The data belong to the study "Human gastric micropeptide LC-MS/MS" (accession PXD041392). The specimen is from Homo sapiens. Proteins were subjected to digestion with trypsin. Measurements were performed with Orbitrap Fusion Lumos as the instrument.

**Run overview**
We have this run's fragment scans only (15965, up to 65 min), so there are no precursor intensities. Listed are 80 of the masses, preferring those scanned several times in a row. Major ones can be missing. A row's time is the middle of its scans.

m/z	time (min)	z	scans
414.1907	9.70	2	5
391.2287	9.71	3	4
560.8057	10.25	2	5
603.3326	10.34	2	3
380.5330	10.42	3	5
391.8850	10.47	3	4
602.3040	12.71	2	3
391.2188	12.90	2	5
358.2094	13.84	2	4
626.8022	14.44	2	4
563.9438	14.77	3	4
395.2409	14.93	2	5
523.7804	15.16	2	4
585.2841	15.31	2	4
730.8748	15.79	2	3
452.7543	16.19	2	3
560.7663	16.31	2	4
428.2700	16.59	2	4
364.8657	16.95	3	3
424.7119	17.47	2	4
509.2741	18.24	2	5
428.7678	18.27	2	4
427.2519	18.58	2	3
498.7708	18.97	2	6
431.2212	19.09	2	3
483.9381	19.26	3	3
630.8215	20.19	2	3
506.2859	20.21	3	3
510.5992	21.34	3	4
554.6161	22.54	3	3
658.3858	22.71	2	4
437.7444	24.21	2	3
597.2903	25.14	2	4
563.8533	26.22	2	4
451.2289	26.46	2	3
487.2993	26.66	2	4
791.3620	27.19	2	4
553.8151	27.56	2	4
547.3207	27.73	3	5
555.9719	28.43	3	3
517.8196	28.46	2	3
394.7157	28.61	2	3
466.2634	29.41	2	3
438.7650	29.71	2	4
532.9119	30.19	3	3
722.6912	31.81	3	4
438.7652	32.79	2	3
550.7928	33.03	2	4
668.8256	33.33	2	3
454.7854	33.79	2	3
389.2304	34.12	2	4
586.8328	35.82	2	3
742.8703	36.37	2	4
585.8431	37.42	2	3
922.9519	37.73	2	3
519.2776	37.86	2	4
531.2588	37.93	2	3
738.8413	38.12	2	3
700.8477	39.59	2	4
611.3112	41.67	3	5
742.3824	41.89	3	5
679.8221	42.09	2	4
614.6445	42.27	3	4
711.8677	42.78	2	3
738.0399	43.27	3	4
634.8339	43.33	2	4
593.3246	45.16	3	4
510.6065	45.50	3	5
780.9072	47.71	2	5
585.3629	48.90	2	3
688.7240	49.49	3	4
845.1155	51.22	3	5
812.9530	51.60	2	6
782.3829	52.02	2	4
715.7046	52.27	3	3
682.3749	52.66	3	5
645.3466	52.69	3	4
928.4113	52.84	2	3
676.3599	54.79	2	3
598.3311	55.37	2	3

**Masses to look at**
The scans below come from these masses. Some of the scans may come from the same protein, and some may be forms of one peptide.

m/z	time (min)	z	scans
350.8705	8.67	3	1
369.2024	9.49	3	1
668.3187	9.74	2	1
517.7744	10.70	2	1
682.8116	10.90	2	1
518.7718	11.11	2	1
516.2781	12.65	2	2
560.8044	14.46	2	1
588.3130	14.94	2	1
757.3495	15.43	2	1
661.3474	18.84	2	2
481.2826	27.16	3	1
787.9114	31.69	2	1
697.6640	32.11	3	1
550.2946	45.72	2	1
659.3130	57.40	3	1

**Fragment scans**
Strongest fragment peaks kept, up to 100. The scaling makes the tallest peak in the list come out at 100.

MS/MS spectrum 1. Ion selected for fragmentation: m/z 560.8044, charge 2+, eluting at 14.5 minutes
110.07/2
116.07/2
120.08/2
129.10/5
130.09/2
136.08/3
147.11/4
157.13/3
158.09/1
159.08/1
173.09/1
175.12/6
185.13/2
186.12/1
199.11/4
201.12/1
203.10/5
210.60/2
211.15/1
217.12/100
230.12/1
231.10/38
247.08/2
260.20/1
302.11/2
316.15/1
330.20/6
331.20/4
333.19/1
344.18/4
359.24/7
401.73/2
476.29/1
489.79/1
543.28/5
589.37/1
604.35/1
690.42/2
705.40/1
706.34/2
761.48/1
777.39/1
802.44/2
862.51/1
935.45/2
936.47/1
Peak annotations: no ion series assigned
First choice: unassigned

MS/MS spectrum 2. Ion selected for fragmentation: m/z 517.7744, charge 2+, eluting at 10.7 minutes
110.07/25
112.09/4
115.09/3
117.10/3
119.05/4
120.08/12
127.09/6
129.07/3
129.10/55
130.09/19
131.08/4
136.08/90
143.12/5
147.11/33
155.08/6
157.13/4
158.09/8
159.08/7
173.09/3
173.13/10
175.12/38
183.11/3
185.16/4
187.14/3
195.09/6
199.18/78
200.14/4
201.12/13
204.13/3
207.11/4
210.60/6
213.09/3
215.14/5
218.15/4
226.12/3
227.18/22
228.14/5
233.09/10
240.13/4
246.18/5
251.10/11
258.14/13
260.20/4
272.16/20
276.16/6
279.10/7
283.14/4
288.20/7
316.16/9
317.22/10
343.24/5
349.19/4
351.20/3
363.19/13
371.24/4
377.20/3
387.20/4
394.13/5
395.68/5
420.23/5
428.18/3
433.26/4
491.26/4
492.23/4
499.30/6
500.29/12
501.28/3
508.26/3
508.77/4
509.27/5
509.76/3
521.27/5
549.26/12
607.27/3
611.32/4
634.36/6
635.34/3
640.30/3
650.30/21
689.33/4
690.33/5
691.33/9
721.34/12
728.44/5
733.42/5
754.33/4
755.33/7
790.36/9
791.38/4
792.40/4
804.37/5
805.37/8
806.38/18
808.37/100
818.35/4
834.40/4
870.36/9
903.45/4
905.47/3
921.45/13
Peak annotations:
| m/z | ion |
|---|---|
| 147.11 | y(1)+ |
| 276.16 | y(2)+ |
| 363.19 | y(3)+ |
| 492.23 | y(4)+ |
| 549.26 | y(5)+ |
| 650.30 | y(6)+ |
| 721.34 | y(7)+ |
| 808.37 | y(8)+ |
| 921.45 | y(9)+ |
| 227.18 | b(2)+ |
| 129.10 | y(1)-H2O+ |
| 130.09 | y(1)-NH3+ |
| 258.14 | y(2)-H2O+ |
| 790.36 | y(8)-H2O+ |
| 395.68 | y(8)-H2O++ |
| 903.45 | y(9)-H2O+ |
| 199.18 | a(2)+ |
| 508.77 | parent-H2O++ |
| 272.16 | internal LSA |
| 509.27 | parent-H2O++ 13C |
First choice: LLSATGESEK
ID confidence: 99%
Protein: Tetraspanin-8 (TSPAN8, P19075)

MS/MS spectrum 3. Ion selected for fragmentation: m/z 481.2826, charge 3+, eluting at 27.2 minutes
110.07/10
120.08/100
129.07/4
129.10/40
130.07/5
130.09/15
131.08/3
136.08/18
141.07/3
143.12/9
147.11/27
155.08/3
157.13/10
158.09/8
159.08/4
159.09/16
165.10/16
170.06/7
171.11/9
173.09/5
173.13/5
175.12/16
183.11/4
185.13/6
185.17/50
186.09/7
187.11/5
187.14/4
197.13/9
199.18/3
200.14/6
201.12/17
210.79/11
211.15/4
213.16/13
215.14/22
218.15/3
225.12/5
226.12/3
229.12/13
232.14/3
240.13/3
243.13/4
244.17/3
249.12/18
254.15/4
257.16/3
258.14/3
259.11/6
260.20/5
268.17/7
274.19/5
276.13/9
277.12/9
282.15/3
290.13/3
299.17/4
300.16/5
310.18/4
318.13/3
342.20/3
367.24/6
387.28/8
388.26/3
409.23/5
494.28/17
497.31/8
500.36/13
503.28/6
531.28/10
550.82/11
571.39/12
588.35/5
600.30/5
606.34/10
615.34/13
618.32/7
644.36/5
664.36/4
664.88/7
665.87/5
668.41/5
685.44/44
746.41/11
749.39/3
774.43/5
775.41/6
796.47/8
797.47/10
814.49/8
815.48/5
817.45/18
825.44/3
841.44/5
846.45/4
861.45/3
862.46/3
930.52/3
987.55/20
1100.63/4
Peak annotations:
| m/z | ion |
|---|---|
| 147.11 | y(1)+ |
| 187.11 | y(3)++ |
| 746.41 | y(6)+ |
| 817.45 | y(7)+ |
| 409.23 | y(7)++ |
| 930.52 | y(8)+ |
| 987.55 | y(9)+ |
| 494.28 | y(9)++ |
| 1100.63 | y(10)+ |
| 550.82 | y(10)++ |
| 229.12 | b(2)+ |
| 342.20 | b(3)+ |
| 129.10 | y(1)-H2O+ |
| 130.09 | y(1)-NH3+ |
| 258.14 | y(2)-H2O+ |
| 130.07 | y(2)-NH3++ |
| 201.12 | a(2)+ |
| 136.08 | immonium Y |
First choice: DLLLGLALPYPEK
ID confidence: 99%
Protein: Draxin (DRAXIN, Q8NBI3)

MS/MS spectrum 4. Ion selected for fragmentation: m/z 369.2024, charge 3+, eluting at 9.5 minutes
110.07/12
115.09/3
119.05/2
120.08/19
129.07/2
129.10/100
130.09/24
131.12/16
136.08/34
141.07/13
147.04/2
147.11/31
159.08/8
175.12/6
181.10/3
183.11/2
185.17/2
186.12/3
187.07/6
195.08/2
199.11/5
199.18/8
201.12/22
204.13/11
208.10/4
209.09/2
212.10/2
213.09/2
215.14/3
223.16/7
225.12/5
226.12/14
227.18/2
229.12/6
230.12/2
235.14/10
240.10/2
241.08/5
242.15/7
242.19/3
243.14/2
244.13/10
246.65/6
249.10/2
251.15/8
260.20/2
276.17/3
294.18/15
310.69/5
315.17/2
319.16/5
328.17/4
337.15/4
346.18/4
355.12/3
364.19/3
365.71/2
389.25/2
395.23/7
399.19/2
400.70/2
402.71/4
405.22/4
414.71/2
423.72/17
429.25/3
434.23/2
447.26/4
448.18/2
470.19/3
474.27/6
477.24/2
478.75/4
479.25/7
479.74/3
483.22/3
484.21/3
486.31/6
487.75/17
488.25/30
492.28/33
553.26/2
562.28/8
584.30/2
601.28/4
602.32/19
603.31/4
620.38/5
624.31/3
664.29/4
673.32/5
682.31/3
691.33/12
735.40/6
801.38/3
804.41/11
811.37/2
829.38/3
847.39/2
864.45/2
Peak annotations:
| m/z | ion |
|---|---|
| 147.11 | y(1)+ |
| 294.18 | y(2)+ |
| 395.23 | y(3)+ |
| 492.28 | y(4)+ |
| 246.65 | y(4)++ |
| 620.38 | y(5)+ |
| 310.69 | y(5)++ |
| 735.40 | y(6)+ |
| 864.45 | y(7)+ |
| 242.15 | b(2)+ |
| 129.10 | y(1)-H2O+ |
| 130.09 | y(1)-NH3+ |
| 276.17 | y(2)-H2O+ |
| 474.27 | y(4)-H2O+ |
| 423.72 | y(7)-H2O++ |
| 487.75 | y(8)-H2O++ |
| 488.25 | y(8)-NH3++ |
| 225.12 | b(2)-NH3+ |
| 328.17 | internal PTF-H2O |
| 346.18 | internal PTF |
| 120.08 | immonium F |
First choice: LQEDKPTFK
ID confidence: 99%
Protein: Caldesmon (CALD1, Q05682)

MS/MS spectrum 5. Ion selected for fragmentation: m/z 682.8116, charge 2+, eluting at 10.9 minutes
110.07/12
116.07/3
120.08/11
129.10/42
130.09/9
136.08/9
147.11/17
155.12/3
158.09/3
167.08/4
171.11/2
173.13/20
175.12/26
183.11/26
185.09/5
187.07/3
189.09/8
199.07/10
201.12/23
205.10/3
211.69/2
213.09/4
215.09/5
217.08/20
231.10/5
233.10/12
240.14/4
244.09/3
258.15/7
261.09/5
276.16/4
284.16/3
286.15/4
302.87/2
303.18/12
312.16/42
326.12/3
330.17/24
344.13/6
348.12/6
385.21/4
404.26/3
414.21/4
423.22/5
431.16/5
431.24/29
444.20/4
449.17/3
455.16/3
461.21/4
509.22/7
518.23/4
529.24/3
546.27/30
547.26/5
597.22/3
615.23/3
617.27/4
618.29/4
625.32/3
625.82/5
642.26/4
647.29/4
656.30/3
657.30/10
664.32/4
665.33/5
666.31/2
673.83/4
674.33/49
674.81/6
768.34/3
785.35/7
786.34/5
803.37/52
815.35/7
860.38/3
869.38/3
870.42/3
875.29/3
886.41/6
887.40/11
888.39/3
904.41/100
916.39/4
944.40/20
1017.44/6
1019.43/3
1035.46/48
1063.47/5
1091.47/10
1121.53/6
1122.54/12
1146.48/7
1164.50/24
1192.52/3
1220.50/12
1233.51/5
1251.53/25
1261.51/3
Peak annotations:
| m/z | ion |
|---|---|
| 175.12 | y(1)+ |
| 303.18 | y(2)+ |
| 431.24 | y(3)+ |
| 546.27 | y(4)+ |
| 674.33 | y(5)+ |
| 803.37 | y(6)+ |
| 904.41 | y(7)+ |
| 1035.46 | y(8)+ |
| 518.23 | y(8)++ |
| 1164.50 | y(9)+ |
| 1251.53 | y(10)+ |
| 201.12 | b(2)+ |
| 330.17 | b(3)+ |
| 461.21 | b(4)+ |
| 158.09 | y(1)-NH3+ |
| 286.15 | y(2)-NH3+ |
| 414.21 | y(3)-NH3+ |
| 529.24 | y(4)-NH3+ |
| 657.30 | y(5)-NH3+ |
| 785.35 | y(6)-H2O+ |
| 786.34 | y(6)-NH3+ |
| 886.41 | y(7)-H2O+ |
| 444.20 | y(7)-NH3++ |
| 1017.44 | y(8)-H2O+ |
| 509.22 | y(8)-H2O++ |
| 1146.48 | y(9)-H2O+ |
| 1233.51 | y(10)-H2O+ |
| 617.27 | y(10)-H2O++ |
| 183.11 | b(2)-H2O+ |
| 312.16 | b(3)-H2O+ |
| 173.13 | a(2)+ |
| 189.09 | internal SE-CO |
| 199.07 | internal SE-H2O |
| 205.10 | internal MT-CO |
| 213.09 | internal TE-H2O |
| 215.09 | internal MT-H2O |
| 217.08 | internal SE |
| 231.10 | internal TE |
| 233.10 | internal MT |
| 244.09 | internal QD |
| 261.09 | internal EM |
| 348.12 | internal SEM |
| 449.17 | internal SEMT |
First choice: LSEMTEQDQQR
ID confidence: 99%
Protein: Creatine kinase S-type, mitochondrial (CKMT2, P17540)

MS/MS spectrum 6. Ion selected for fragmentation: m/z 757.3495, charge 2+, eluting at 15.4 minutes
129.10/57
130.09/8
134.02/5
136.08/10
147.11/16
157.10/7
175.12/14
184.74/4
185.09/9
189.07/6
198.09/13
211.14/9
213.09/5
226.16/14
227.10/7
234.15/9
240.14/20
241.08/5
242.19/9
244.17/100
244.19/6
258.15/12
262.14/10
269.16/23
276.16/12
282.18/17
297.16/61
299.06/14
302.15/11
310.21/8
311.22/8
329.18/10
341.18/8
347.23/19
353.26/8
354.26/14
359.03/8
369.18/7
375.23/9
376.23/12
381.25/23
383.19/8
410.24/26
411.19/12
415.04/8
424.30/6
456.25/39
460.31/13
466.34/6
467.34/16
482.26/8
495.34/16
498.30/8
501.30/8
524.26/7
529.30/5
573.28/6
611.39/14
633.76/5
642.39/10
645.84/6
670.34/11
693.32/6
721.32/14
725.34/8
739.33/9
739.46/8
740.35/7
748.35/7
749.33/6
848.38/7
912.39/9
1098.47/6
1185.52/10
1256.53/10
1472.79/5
Peak annotations:
| m/z | ion |
|---|---|
| 147.11 | y(1)+ |
| 276.16 | y(2)+ |
| 912.39 | y(8)+ |
| 1098.47 | y(9)+ |
| 1185.52 | y(10)+ |
| 1256.53 | y(11)+ |
| 258.15 | b(2)+ |
| 329.18 | b(3)+ |
| 129.10 | y(1)-H2O+ |
| 130.09 | y(1)-NH3+ |
| 721.32 | y(6)-NH3+ |
| 240.14 | b(2)-H2O+ |
| 725.34 | parent-CH4SO++ |
| 748.35 | parent-H2O++ |
First choice: EKASWSSLSM(ox)DEK
ID confidence: 90%
Protein: Cytochrome c oxidase subunit 4 isoform 1, mitochondrial (COX4I1, P13073)

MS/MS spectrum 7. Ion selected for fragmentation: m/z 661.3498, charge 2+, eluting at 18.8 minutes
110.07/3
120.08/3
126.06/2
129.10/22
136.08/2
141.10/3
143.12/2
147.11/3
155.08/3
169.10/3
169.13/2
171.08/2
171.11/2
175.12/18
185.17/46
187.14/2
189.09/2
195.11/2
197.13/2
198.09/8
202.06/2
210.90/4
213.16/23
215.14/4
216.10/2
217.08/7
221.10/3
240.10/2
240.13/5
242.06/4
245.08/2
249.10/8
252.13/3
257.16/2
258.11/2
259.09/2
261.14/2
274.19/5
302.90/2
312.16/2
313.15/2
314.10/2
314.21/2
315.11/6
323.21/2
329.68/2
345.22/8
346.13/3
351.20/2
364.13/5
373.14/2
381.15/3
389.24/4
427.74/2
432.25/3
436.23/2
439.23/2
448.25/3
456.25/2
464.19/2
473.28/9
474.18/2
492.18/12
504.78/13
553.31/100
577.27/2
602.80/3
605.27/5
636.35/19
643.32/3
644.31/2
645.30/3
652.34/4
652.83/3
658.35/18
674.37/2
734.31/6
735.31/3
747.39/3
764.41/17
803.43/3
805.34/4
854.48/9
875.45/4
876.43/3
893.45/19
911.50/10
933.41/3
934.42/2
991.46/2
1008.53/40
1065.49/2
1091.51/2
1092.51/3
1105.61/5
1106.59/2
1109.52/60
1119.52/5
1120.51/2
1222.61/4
Peak annotations:
| m/z | ion |
|---|---|
| 175.12 | y(1)+ |
| 274.19 | y(2)+ |
| 345.22 | y(3)+ |
| 473.28 | y(4)+ |
| 636.35 | y(5)+ |
| 764.41 | y(6)+ |
| 893.45 | y(7)+ |
| 1109.52 | y(9)+ |
| 1222.61 | y(10)+ |
| 213.16 | b(2)+ |
| 314.21 | b(3)+ |
| 257.16 | y(2)-NH3+ |
| 456.25 | y(4)-NH3+ |
| 747.39 | y(6)-NH3+ |
| 875.45 | y(7)-H2O+ |
| 876.43 | y(7)-NH3+ |
| 1091.51 | y(9)-H2O+ |
| 602.80 | y(10)-H2O++ |
| 185.17 | a(2)+ |
| 652.34 | parent-H2O++ |
| 652.83 | parent-NH3++ |
| 346.13 | internal TDE |
| 373.14 | internal DEQ |
| 474.18 | internal TDEQ |
| 136.08 | immonium Y |
First choice: VLTDEQYQAVR
ID confidence: 90%
Protein: Apoptosis-associated speck-like protein containing a CARD (PYCARD, Q9ULZ3)

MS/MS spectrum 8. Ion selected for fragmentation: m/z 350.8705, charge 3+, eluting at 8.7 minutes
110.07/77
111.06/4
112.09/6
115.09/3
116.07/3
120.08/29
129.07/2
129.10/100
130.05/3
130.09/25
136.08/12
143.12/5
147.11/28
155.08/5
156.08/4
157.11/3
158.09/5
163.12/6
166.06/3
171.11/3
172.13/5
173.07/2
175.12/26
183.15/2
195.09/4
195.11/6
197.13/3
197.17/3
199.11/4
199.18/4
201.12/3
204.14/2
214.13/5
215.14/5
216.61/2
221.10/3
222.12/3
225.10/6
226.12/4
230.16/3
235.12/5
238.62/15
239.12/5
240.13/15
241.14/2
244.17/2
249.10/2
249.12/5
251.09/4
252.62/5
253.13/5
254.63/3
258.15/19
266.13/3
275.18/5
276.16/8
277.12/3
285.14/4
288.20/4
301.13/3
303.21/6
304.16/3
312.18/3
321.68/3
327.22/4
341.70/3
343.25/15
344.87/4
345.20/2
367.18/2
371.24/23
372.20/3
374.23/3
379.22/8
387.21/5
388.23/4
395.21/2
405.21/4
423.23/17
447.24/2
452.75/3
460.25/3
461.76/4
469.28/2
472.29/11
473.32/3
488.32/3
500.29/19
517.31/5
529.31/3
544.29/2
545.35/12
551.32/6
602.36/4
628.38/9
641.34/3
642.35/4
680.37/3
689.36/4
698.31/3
Peak annotations:
| m/z | ion |
|---|---|
| 147.11 | y(1)+ |
| 276.16 | y(2)+ |
| 423.23 | y(3)+ |
| 551.32 | y(4)+ |
| 680.37 | y(5)+ |
| 258.15 | b(2)+ |
| 371.24 | b(3)+ |
| 500.29 | b(4)+ |
| 628.38 | b(5)+ |
| 388.23 | b(6)++ |
| 452.75 | b(7)++ |
| 129.10 | y(1)-H2O+ |
| 130.09 | y(1)-NH3+ |
| 405.21 | y(3)-H2O+ |
| 241.14 | b(2)-NH3+ |
| 379.22 | b(6)-H2O++ |
| 230.16 | a(2)+ |
| 343.25 | a(3)+ |
| 472.29 | a(4)+ |
| 344.87 | parent-H2O+++ |
| 345.20 | parent-NH3+++ |
| 112.09 | immonium R-NH3 |
| 120.08 | immonium F |
First choice: RTIEKFEK
ID confidence: 99%
Protein: Elongation factor 1-alpha 1 (EEF1A1, P68104) (or a close relative)

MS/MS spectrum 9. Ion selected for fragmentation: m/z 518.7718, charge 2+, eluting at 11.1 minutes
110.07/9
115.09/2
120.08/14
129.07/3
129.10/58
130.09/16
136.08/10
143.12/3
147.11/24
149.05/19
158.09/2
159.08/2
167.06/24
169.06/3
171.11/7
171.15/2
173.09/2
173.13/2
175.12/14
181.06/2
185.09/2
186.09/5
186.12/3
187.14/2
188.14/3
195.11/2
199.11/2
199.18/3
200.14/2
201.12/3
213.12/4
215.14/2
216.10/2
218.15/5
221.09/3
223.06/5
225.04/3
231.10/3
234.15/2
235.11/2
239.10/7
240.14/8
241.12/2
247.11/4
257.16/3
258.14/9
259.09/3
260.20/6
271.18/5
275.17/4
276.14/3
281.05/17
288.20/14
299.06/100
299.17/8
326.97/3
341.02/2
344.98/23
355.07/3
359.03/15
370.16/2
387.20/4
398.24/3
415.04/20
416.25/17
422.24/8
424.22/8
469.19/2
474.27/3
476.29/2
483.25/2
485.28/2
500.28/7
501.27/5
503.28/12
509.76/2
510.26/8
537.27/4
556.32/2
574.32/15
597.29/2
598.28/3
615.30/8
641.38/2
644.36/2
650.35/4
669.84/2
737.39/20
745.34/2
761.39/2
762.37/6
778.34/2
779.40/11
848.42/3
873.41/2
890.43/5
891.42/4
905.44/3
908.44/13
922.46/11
Peak annotations:
| m/z | ion |
|---|---|
| 147.11 | y(1)+ |
| 275.17 | y(2)+ |
| 422.24 | y(3)+ |
| 537.27 | y(4)+ |
| 650.35 | y(5)+ |
| 779.40 | y(6)+ |
| 908.44 | y(7)+ |
| 258.14 | b(2)+ |
| 615.30 | b(5)+ |
| 762.37 | b(6)+ |
| 890.43 | b(7)+ |
| 129.10 | y(1)-H2O+ |
| 130.09 | y(1)-NH3+ |
| 257.16 | y(2)-H2O+ |
| 761.39 | y(6)-H2O+ |
| 891.42 | y(7)-NH3+ |
| 240.14 | b(2)-H2O+ |
| 241.12 | b(2)-NH3+ |
| 370.16 | b(3)-NH3+ |
| 597.29 | b(5)-H2O+ |
| 598.28 | b(5)-NH3+ |
| 745.34 | b(6)-NH3+ |
| 873.41 | b(7)-NH3+ |
| 509.76 | parent-H2O++ |
| 510.26 | parent-NH3++ |
| 120.08 | immonium F |
First choice: KEELDFQK
ID confidence: 99%
Protein: Prelamin-A/C (LMNA, P02545)

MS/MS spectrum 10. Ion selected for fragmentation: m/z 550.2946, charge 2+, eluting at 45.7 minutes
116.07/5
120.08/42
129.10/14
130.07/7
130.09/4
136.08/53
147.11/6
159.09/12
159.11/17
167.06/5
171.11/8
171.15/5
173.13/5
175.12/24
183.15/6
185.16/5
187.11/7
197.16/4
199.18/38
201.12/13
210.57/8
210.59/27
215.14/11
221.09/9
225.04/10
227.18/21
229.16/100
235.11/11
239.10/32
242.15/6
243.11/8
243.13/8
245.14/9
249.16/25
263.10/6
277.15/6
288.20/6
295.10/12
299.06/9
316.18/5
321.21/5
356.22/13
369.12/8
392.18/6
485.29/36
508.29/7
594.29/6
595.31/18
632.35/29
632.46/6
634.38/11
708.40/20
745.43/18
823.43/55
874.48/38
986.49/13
Peak annotations:
| m/z | ion |
|---|---|
| 175.12 | y(1)+ |
| 508.29 | y(4)+ |
| 595.31 | y(5)+ |
| 708.40 | y(6)+ |
| 823.43 | y(7)+ |
| 986.49 | y(8)+ |
| 277.15 | b(2)+ |
| 392.18 | b(3)+ |
| 249.16 | a(2)+ |
| 120.08 | immonium F |
| 136.08 | immonium Y |
First choice: LYDLSSFVR
ID confidence: 99%
Protein: Fatty acid 2-hydroxylase (FA2H, Q7L5A8)

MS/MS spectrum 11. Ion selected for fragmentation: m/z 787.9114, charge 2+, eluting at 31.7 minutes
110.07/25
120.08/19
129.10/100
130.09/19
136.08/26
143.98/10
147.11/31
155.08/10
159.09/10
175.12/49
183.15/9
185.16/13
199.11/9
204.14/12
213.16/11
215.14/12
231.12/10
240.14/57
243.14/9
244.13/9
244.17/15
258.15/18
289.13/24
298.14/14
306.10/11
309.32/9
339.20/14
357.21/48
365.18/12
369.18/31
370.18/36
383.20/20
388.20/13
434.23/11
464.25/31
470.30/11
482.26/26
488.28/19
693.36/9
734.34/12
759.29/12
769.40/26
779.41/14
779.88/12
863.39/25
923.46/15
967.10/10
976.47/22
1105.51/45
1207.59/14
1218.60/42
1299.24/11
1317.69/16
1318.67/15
Peak annotations:
| m/z | ion |
|---|---|
| 147.11 | y(1)+ |
| 204.14 | y(2)+ |
| 434.23 | y(4)+ |
| 734.34 | y(6)+ |
| 863.39 | y(7)+ |
| 976.47 | y(8)+ |
| 1105.51 | y(9)+ |
| 1218.60 | y(10)+ |
| 1317.69 | y(11)+ |
| 258.15 | b(2)+ |
| 357.21 | b(3)+ |
| 470.30 | b(4)+ |
| 129.10 | y(1)-H2O+ |
| 130.09 | y(1)-NH3+ |
| 240.14 | b(2)-H2O+ |
| 339.20 | b(3)-H2O+ |
| 779.41 | parent-NH3++ |
| 159.09 | immonium W |
First choice: EKVIELENWTEGK
ID confidence: 99%
Protein: Ethylmalonyl-CoA decarboxylase (ECHDC1, Q9NTX5)

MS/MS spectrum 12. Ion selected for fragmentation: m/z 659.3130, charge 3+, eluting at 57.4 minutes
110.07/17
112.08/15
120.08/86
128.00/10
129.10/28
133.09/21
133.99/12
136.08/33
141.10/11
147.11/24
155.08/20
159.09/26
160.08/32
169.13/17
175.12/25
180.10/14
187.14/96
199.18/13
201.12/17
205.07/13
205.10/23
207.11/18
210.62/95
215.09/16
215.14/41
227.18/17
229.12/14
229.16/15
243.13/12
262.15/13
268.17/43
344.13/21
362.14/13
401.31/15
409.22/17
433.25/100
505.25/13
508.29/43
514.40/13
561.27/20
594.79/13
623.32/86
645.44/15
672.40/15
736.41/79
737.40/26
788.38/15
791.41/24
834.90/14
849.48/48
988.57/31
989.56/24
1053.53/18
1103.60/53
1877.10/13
Peak annotations:
| m/z | ion |
|---|---|
| 175.12 | y(1)+ |
| 262.15 | y(2)+ |
| 409.22 | y(3)+ |
| 508.29 | y(4)+ |
| 623.32 | y(5)+ |
| 736.41 | y(6)+ |
| 849.48 | y(7)+ |
| 1053.53 | y(9)+ |
| 362.14 | b(3)+ |
| 215.09 | b(2)-H2O+ |
| 344.13 | b(3)-H2O+ |
| 205.10 | a(2)+ |
| 120.08 | immonium F |
First choice: MTELETAM(ox)GM(ox)IIDVFSR
ID confidence: 99%
Protein: Protein S100-P (S100P, P25815)

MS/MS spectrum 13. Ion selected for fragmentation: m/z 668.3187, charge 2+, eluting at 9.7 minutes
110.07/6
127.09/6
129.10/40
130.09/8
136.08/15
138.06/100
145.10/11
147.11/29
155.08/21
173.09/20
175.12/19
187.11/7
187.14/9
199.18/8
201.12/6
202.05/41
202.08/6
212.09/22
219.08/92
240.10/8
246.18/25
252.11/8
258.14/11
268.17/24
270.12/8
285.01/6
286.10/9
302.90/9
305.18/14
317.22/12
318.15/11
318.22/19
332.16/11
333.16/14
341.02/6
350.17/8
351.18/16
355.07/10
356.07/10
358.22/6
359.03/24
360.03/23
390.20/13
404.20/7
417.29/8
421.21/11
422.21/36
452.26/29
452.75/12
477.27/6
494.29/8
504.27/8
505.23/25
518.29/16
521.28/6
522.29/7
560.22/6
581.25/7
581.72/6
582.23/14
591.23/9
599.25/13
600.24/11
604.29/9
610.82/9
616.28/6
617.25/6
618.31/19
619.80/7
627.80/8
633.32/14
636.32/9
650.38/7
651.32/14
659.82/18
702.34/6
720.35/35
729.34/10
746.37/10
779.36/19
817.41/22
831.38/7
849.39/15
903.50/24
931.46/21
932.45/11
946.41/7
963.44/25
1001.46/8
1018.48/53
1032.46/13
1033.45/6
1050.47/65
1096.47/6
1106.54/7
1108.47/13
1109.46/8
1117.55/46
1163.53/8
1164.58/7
Peak annotations:
| m/z | ion |
|---|---|
| 147.11 | y(1)+ |
| 390.20 | y(3)+ |
| 505.23 | y(4)+ |
| 618.31 | y(5)+ |
| 746.37 | y(6)+ |
| 817.41 | y(7)+ |
| 931.46 | y(8)+ |
| 1018.48 | y(9)+ |
| 1117.55 | y(10)+ |
| 219.08 | b(2)+ |
| 318.15 | b(3)+ |
| 129.10 | y(1)-H2O+ |
| 130.09 | y(1)-NH3+ |
| 258.14 | y(2)-H2O+ |
| 729.34 | y(6)-NH3+ |
| 1001.46 | y(9)-NH3+ |
| 155.08 | b(2)-CH4SO+ |
| 636.32 | parent-CH4SO++ |
First choice: AM(ox)VSNAQLDNEK
ID confidence: 99%
Protein: Leucine-rich repeat flightless-interacting protein 1 (LRRFIP1, Q32MZ4) (or a close relative)

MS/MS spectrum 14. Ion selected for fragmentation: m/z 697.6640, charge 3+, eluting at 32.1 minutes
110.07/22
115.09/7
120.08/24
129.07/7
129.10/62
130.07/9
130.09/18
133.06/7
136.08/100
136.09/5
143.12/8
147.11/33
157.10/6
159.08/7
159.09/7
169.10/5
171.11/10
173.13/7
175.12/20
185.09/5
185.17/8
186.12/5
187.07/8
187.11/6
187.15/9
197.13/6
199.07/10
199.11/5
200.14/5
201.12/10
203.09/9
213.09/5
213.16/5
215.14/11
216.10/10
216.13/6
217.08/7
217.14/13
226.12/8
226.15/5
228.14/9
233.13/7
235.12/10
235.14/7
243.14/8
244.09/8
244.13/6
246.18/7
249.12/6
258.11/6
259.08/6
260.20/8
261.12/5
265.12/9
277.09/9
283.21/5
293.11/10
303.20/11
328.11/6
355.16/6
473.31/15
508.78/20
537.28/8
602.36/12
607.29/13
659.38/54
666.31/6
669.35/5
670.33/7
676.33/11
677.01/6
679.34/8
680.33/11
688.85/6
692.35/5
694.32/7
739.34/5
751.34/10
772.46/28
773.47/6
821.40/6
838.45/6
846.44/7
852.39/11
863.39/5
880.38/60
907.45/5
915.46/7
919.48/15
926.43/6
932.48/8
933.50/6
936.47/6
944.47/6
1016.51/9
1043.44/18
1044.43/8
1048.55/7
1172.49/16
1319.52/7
Peak annotations:
| m/z | ion |
|---|---|
| 147.11 | y(1)+ |
| 246.18 | y(2)+ |
| 303.20 | y(3)+ |
| 473.31 | y(5)+ |
| 602.36 | y(6)+ |
| 659.38 | y(7)+ |
| 772.46 | y(8)+ |
| 1048.55 | y(10)+ |
| 607.29 | b(5)+ |
| 694.32 | b(6)+ |
| 751.34 | b(7)+ |
| 880.38 | b(8)+ |
| 1043.44 | b(9)+ |
| 1172.49 | b(10)+ |
| 1319.52 | b(11)+ |
| 129.10 | y(1)-H2O+ |
| 130.09 | y(1)-NH3+ |
| 852.39 | a(8)+ |
| 228.14 | internal GLG |
| 244.09 | internal GEG |
| 136.08 | immonium Y |
First choice: RTGYESGEYEM(ox)LGEGLGVK
ID confidence: 99%
Protein: Dynactin subunit 2 (DCTN2, Q13561)

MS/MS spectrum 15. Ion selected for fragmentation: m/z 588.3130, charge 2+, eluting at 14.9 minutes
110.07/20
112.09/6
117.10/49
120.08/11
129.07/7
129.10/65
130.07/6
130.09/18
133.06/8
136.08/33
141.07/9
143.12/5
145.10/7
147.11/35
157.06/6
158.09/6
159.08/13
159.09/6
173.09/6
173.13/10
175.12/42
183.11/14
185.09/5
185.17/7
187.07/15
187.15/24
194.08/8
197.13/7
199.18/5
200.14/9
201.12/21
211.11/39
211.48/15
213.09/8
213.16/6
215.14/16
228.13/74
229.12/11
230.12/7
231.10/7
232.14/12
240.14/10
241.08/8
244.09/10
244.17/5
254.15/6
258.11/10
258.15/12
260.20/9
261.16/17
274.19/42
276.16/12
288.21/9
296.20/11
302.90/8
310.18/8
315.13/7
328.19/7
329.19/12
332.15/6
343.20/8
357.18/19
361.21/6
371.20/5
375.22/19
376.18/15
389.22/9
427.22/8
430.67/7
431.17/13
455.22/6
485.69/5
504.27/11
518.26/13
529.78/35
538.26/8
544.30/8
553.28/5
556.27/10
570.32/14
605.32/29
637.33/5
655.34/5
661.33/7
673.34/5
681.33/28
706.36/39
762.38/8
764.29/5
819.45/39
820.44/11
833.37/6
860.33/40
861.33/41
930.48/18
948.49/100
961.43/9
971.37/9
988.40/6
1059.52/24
Peak annotations:
| m/z | ion |
|---|---|
| 147.11 | y(1)+ |
| 276.16 | y(2)+ |
| 375.22 | y(3)+ |
| 504.27 | y(4)+ |
| 605.32 | y(5)+ |
| 706.36 | y(6)+ |
| 819.45 | y(7)+ |
| 948.49 | y(8)+ |
| 228.13 | b(2)+ |
| 357.18 | b(3)+ |
| 129.10 | y(1)-H2O+ |
| 130.09 | y(1)-NH3+ |
| 258.15 | y(2)-H2O+ |
| 930.48 | y(8)-H2O+ |
| 1059.52 | y(9)-NH3+ |
| 529.78 | y(9)-H2O++ |
| 211.11 | b(2)-NH3+ |
| 655.34 | b(6)-NH3+ |
| 200.14 | a(2)+ |
| 332.15 | internal TTE |
First choice: VQELTTEVEK
ID confidence: 99%
Protein: Dynactin subunit 2 (DCTN2, Q13561)

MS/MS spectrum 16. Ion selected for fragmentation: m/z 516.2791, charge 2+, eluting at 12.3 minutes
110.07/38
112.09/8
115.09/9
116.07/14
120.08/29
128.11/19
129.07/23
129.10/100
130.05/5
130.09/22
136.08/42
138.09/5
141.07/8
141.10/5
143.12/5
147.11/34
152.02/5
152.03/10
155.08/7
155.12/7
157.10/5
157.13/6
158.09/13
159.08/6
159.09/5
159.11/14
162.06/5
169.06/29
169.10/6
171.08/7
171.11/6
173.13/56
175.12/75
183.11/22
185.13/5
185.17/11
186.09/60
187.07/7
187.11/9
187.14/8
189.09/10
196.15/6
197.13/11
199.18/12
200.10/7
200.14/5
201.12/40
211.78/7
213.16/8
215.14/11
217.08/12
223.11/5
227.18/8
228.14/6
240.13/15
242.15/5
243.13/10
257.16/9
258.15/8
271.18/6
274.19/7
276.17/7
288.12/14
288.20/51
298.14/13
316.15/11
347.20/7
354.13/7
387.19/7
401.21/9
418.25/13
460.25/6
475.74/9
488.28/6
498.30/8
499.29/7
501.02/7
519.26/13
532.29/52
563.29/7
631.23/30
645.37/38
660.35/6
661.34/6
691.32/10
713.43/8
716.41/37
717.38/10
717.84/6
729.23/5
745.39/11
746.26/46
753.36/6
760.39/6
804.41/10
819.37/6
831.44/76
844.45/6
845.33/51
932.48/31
Peak annotations:
| m/z | ion |
|---|---|
| 347.20 | y(3)+ |
| 418.25 | y(4)+ |
| 532.29 | y(5)+ |
| 645.37 | y(6)+ |
| 716.41 | y(7)+ |
| 831.44 | y(8)+ |
| 932.48 | y(9)+ |
| 201.12 | b(2)+ |
| 316.15 | b(3)+ |
| 387.19 | b(4)+ |
| 401.21 | y(4)-NH3+ |
| 183.11 | b(2)-H2O+ |
| 298.14 | b(3)-H2O+ |
| 173.13 | a(2)+ |
| 288.12 | internal TDA |
| 112.09 | immonium R-NH3 |
First choice: VTDALNATRA
ID confidence: 99%
Protein: 60 kDa heat shock protein, mitochondrial (HSPD1, P10809)

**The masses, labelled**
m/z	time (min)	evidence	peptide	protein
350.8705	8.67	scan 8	RTIEKFEK	EEF1A1 (or a close relative)
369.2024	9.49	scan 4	LQEDKPTFK	CALD1
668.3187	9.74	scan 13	AM(ox)VSNAQLDNEK	LRRFIP1 (or a close relative)
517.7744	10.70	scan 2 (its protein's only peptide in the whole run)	LLSATGESEK	TSPAN8 (rests on one peptide)
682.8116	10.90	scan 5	LSEMTEQDQQR	CKMT2
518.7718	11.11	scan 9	KEELDFQK	LMNA
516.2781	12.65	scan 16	VTDALNATRA	HSPD1
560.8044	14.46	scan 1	unassigned	-
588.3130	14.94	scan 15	VQELTTEVEK	DCTN2
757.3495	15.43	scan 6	EKASWSSLSM(ox)DEK	COX4I1
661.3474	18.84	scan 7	VLTDEQYQAVR	PYCARD
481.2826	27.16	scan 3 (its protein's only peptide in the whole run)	DLLLGLALPYPEK	DRAXIN (rests on one peptide)
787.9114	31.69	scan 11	EKVIELENWTEGK	ECHDC1
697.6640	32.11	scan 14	RTGYESGEYEM(ox)LGEGLGVK	DCTN2
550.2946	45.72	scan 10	LYDLSSFVR	FA2H
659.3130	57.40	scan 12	MTELETAM(ox)GM(ox)IIDVFSR	S100P

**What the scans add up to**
- Scans 14 and 15: 2 peptides of Dynactin subunit 2 (DCTN2, Q13561). These scans cover residues 78-96 and 110-119 of its 401 residues.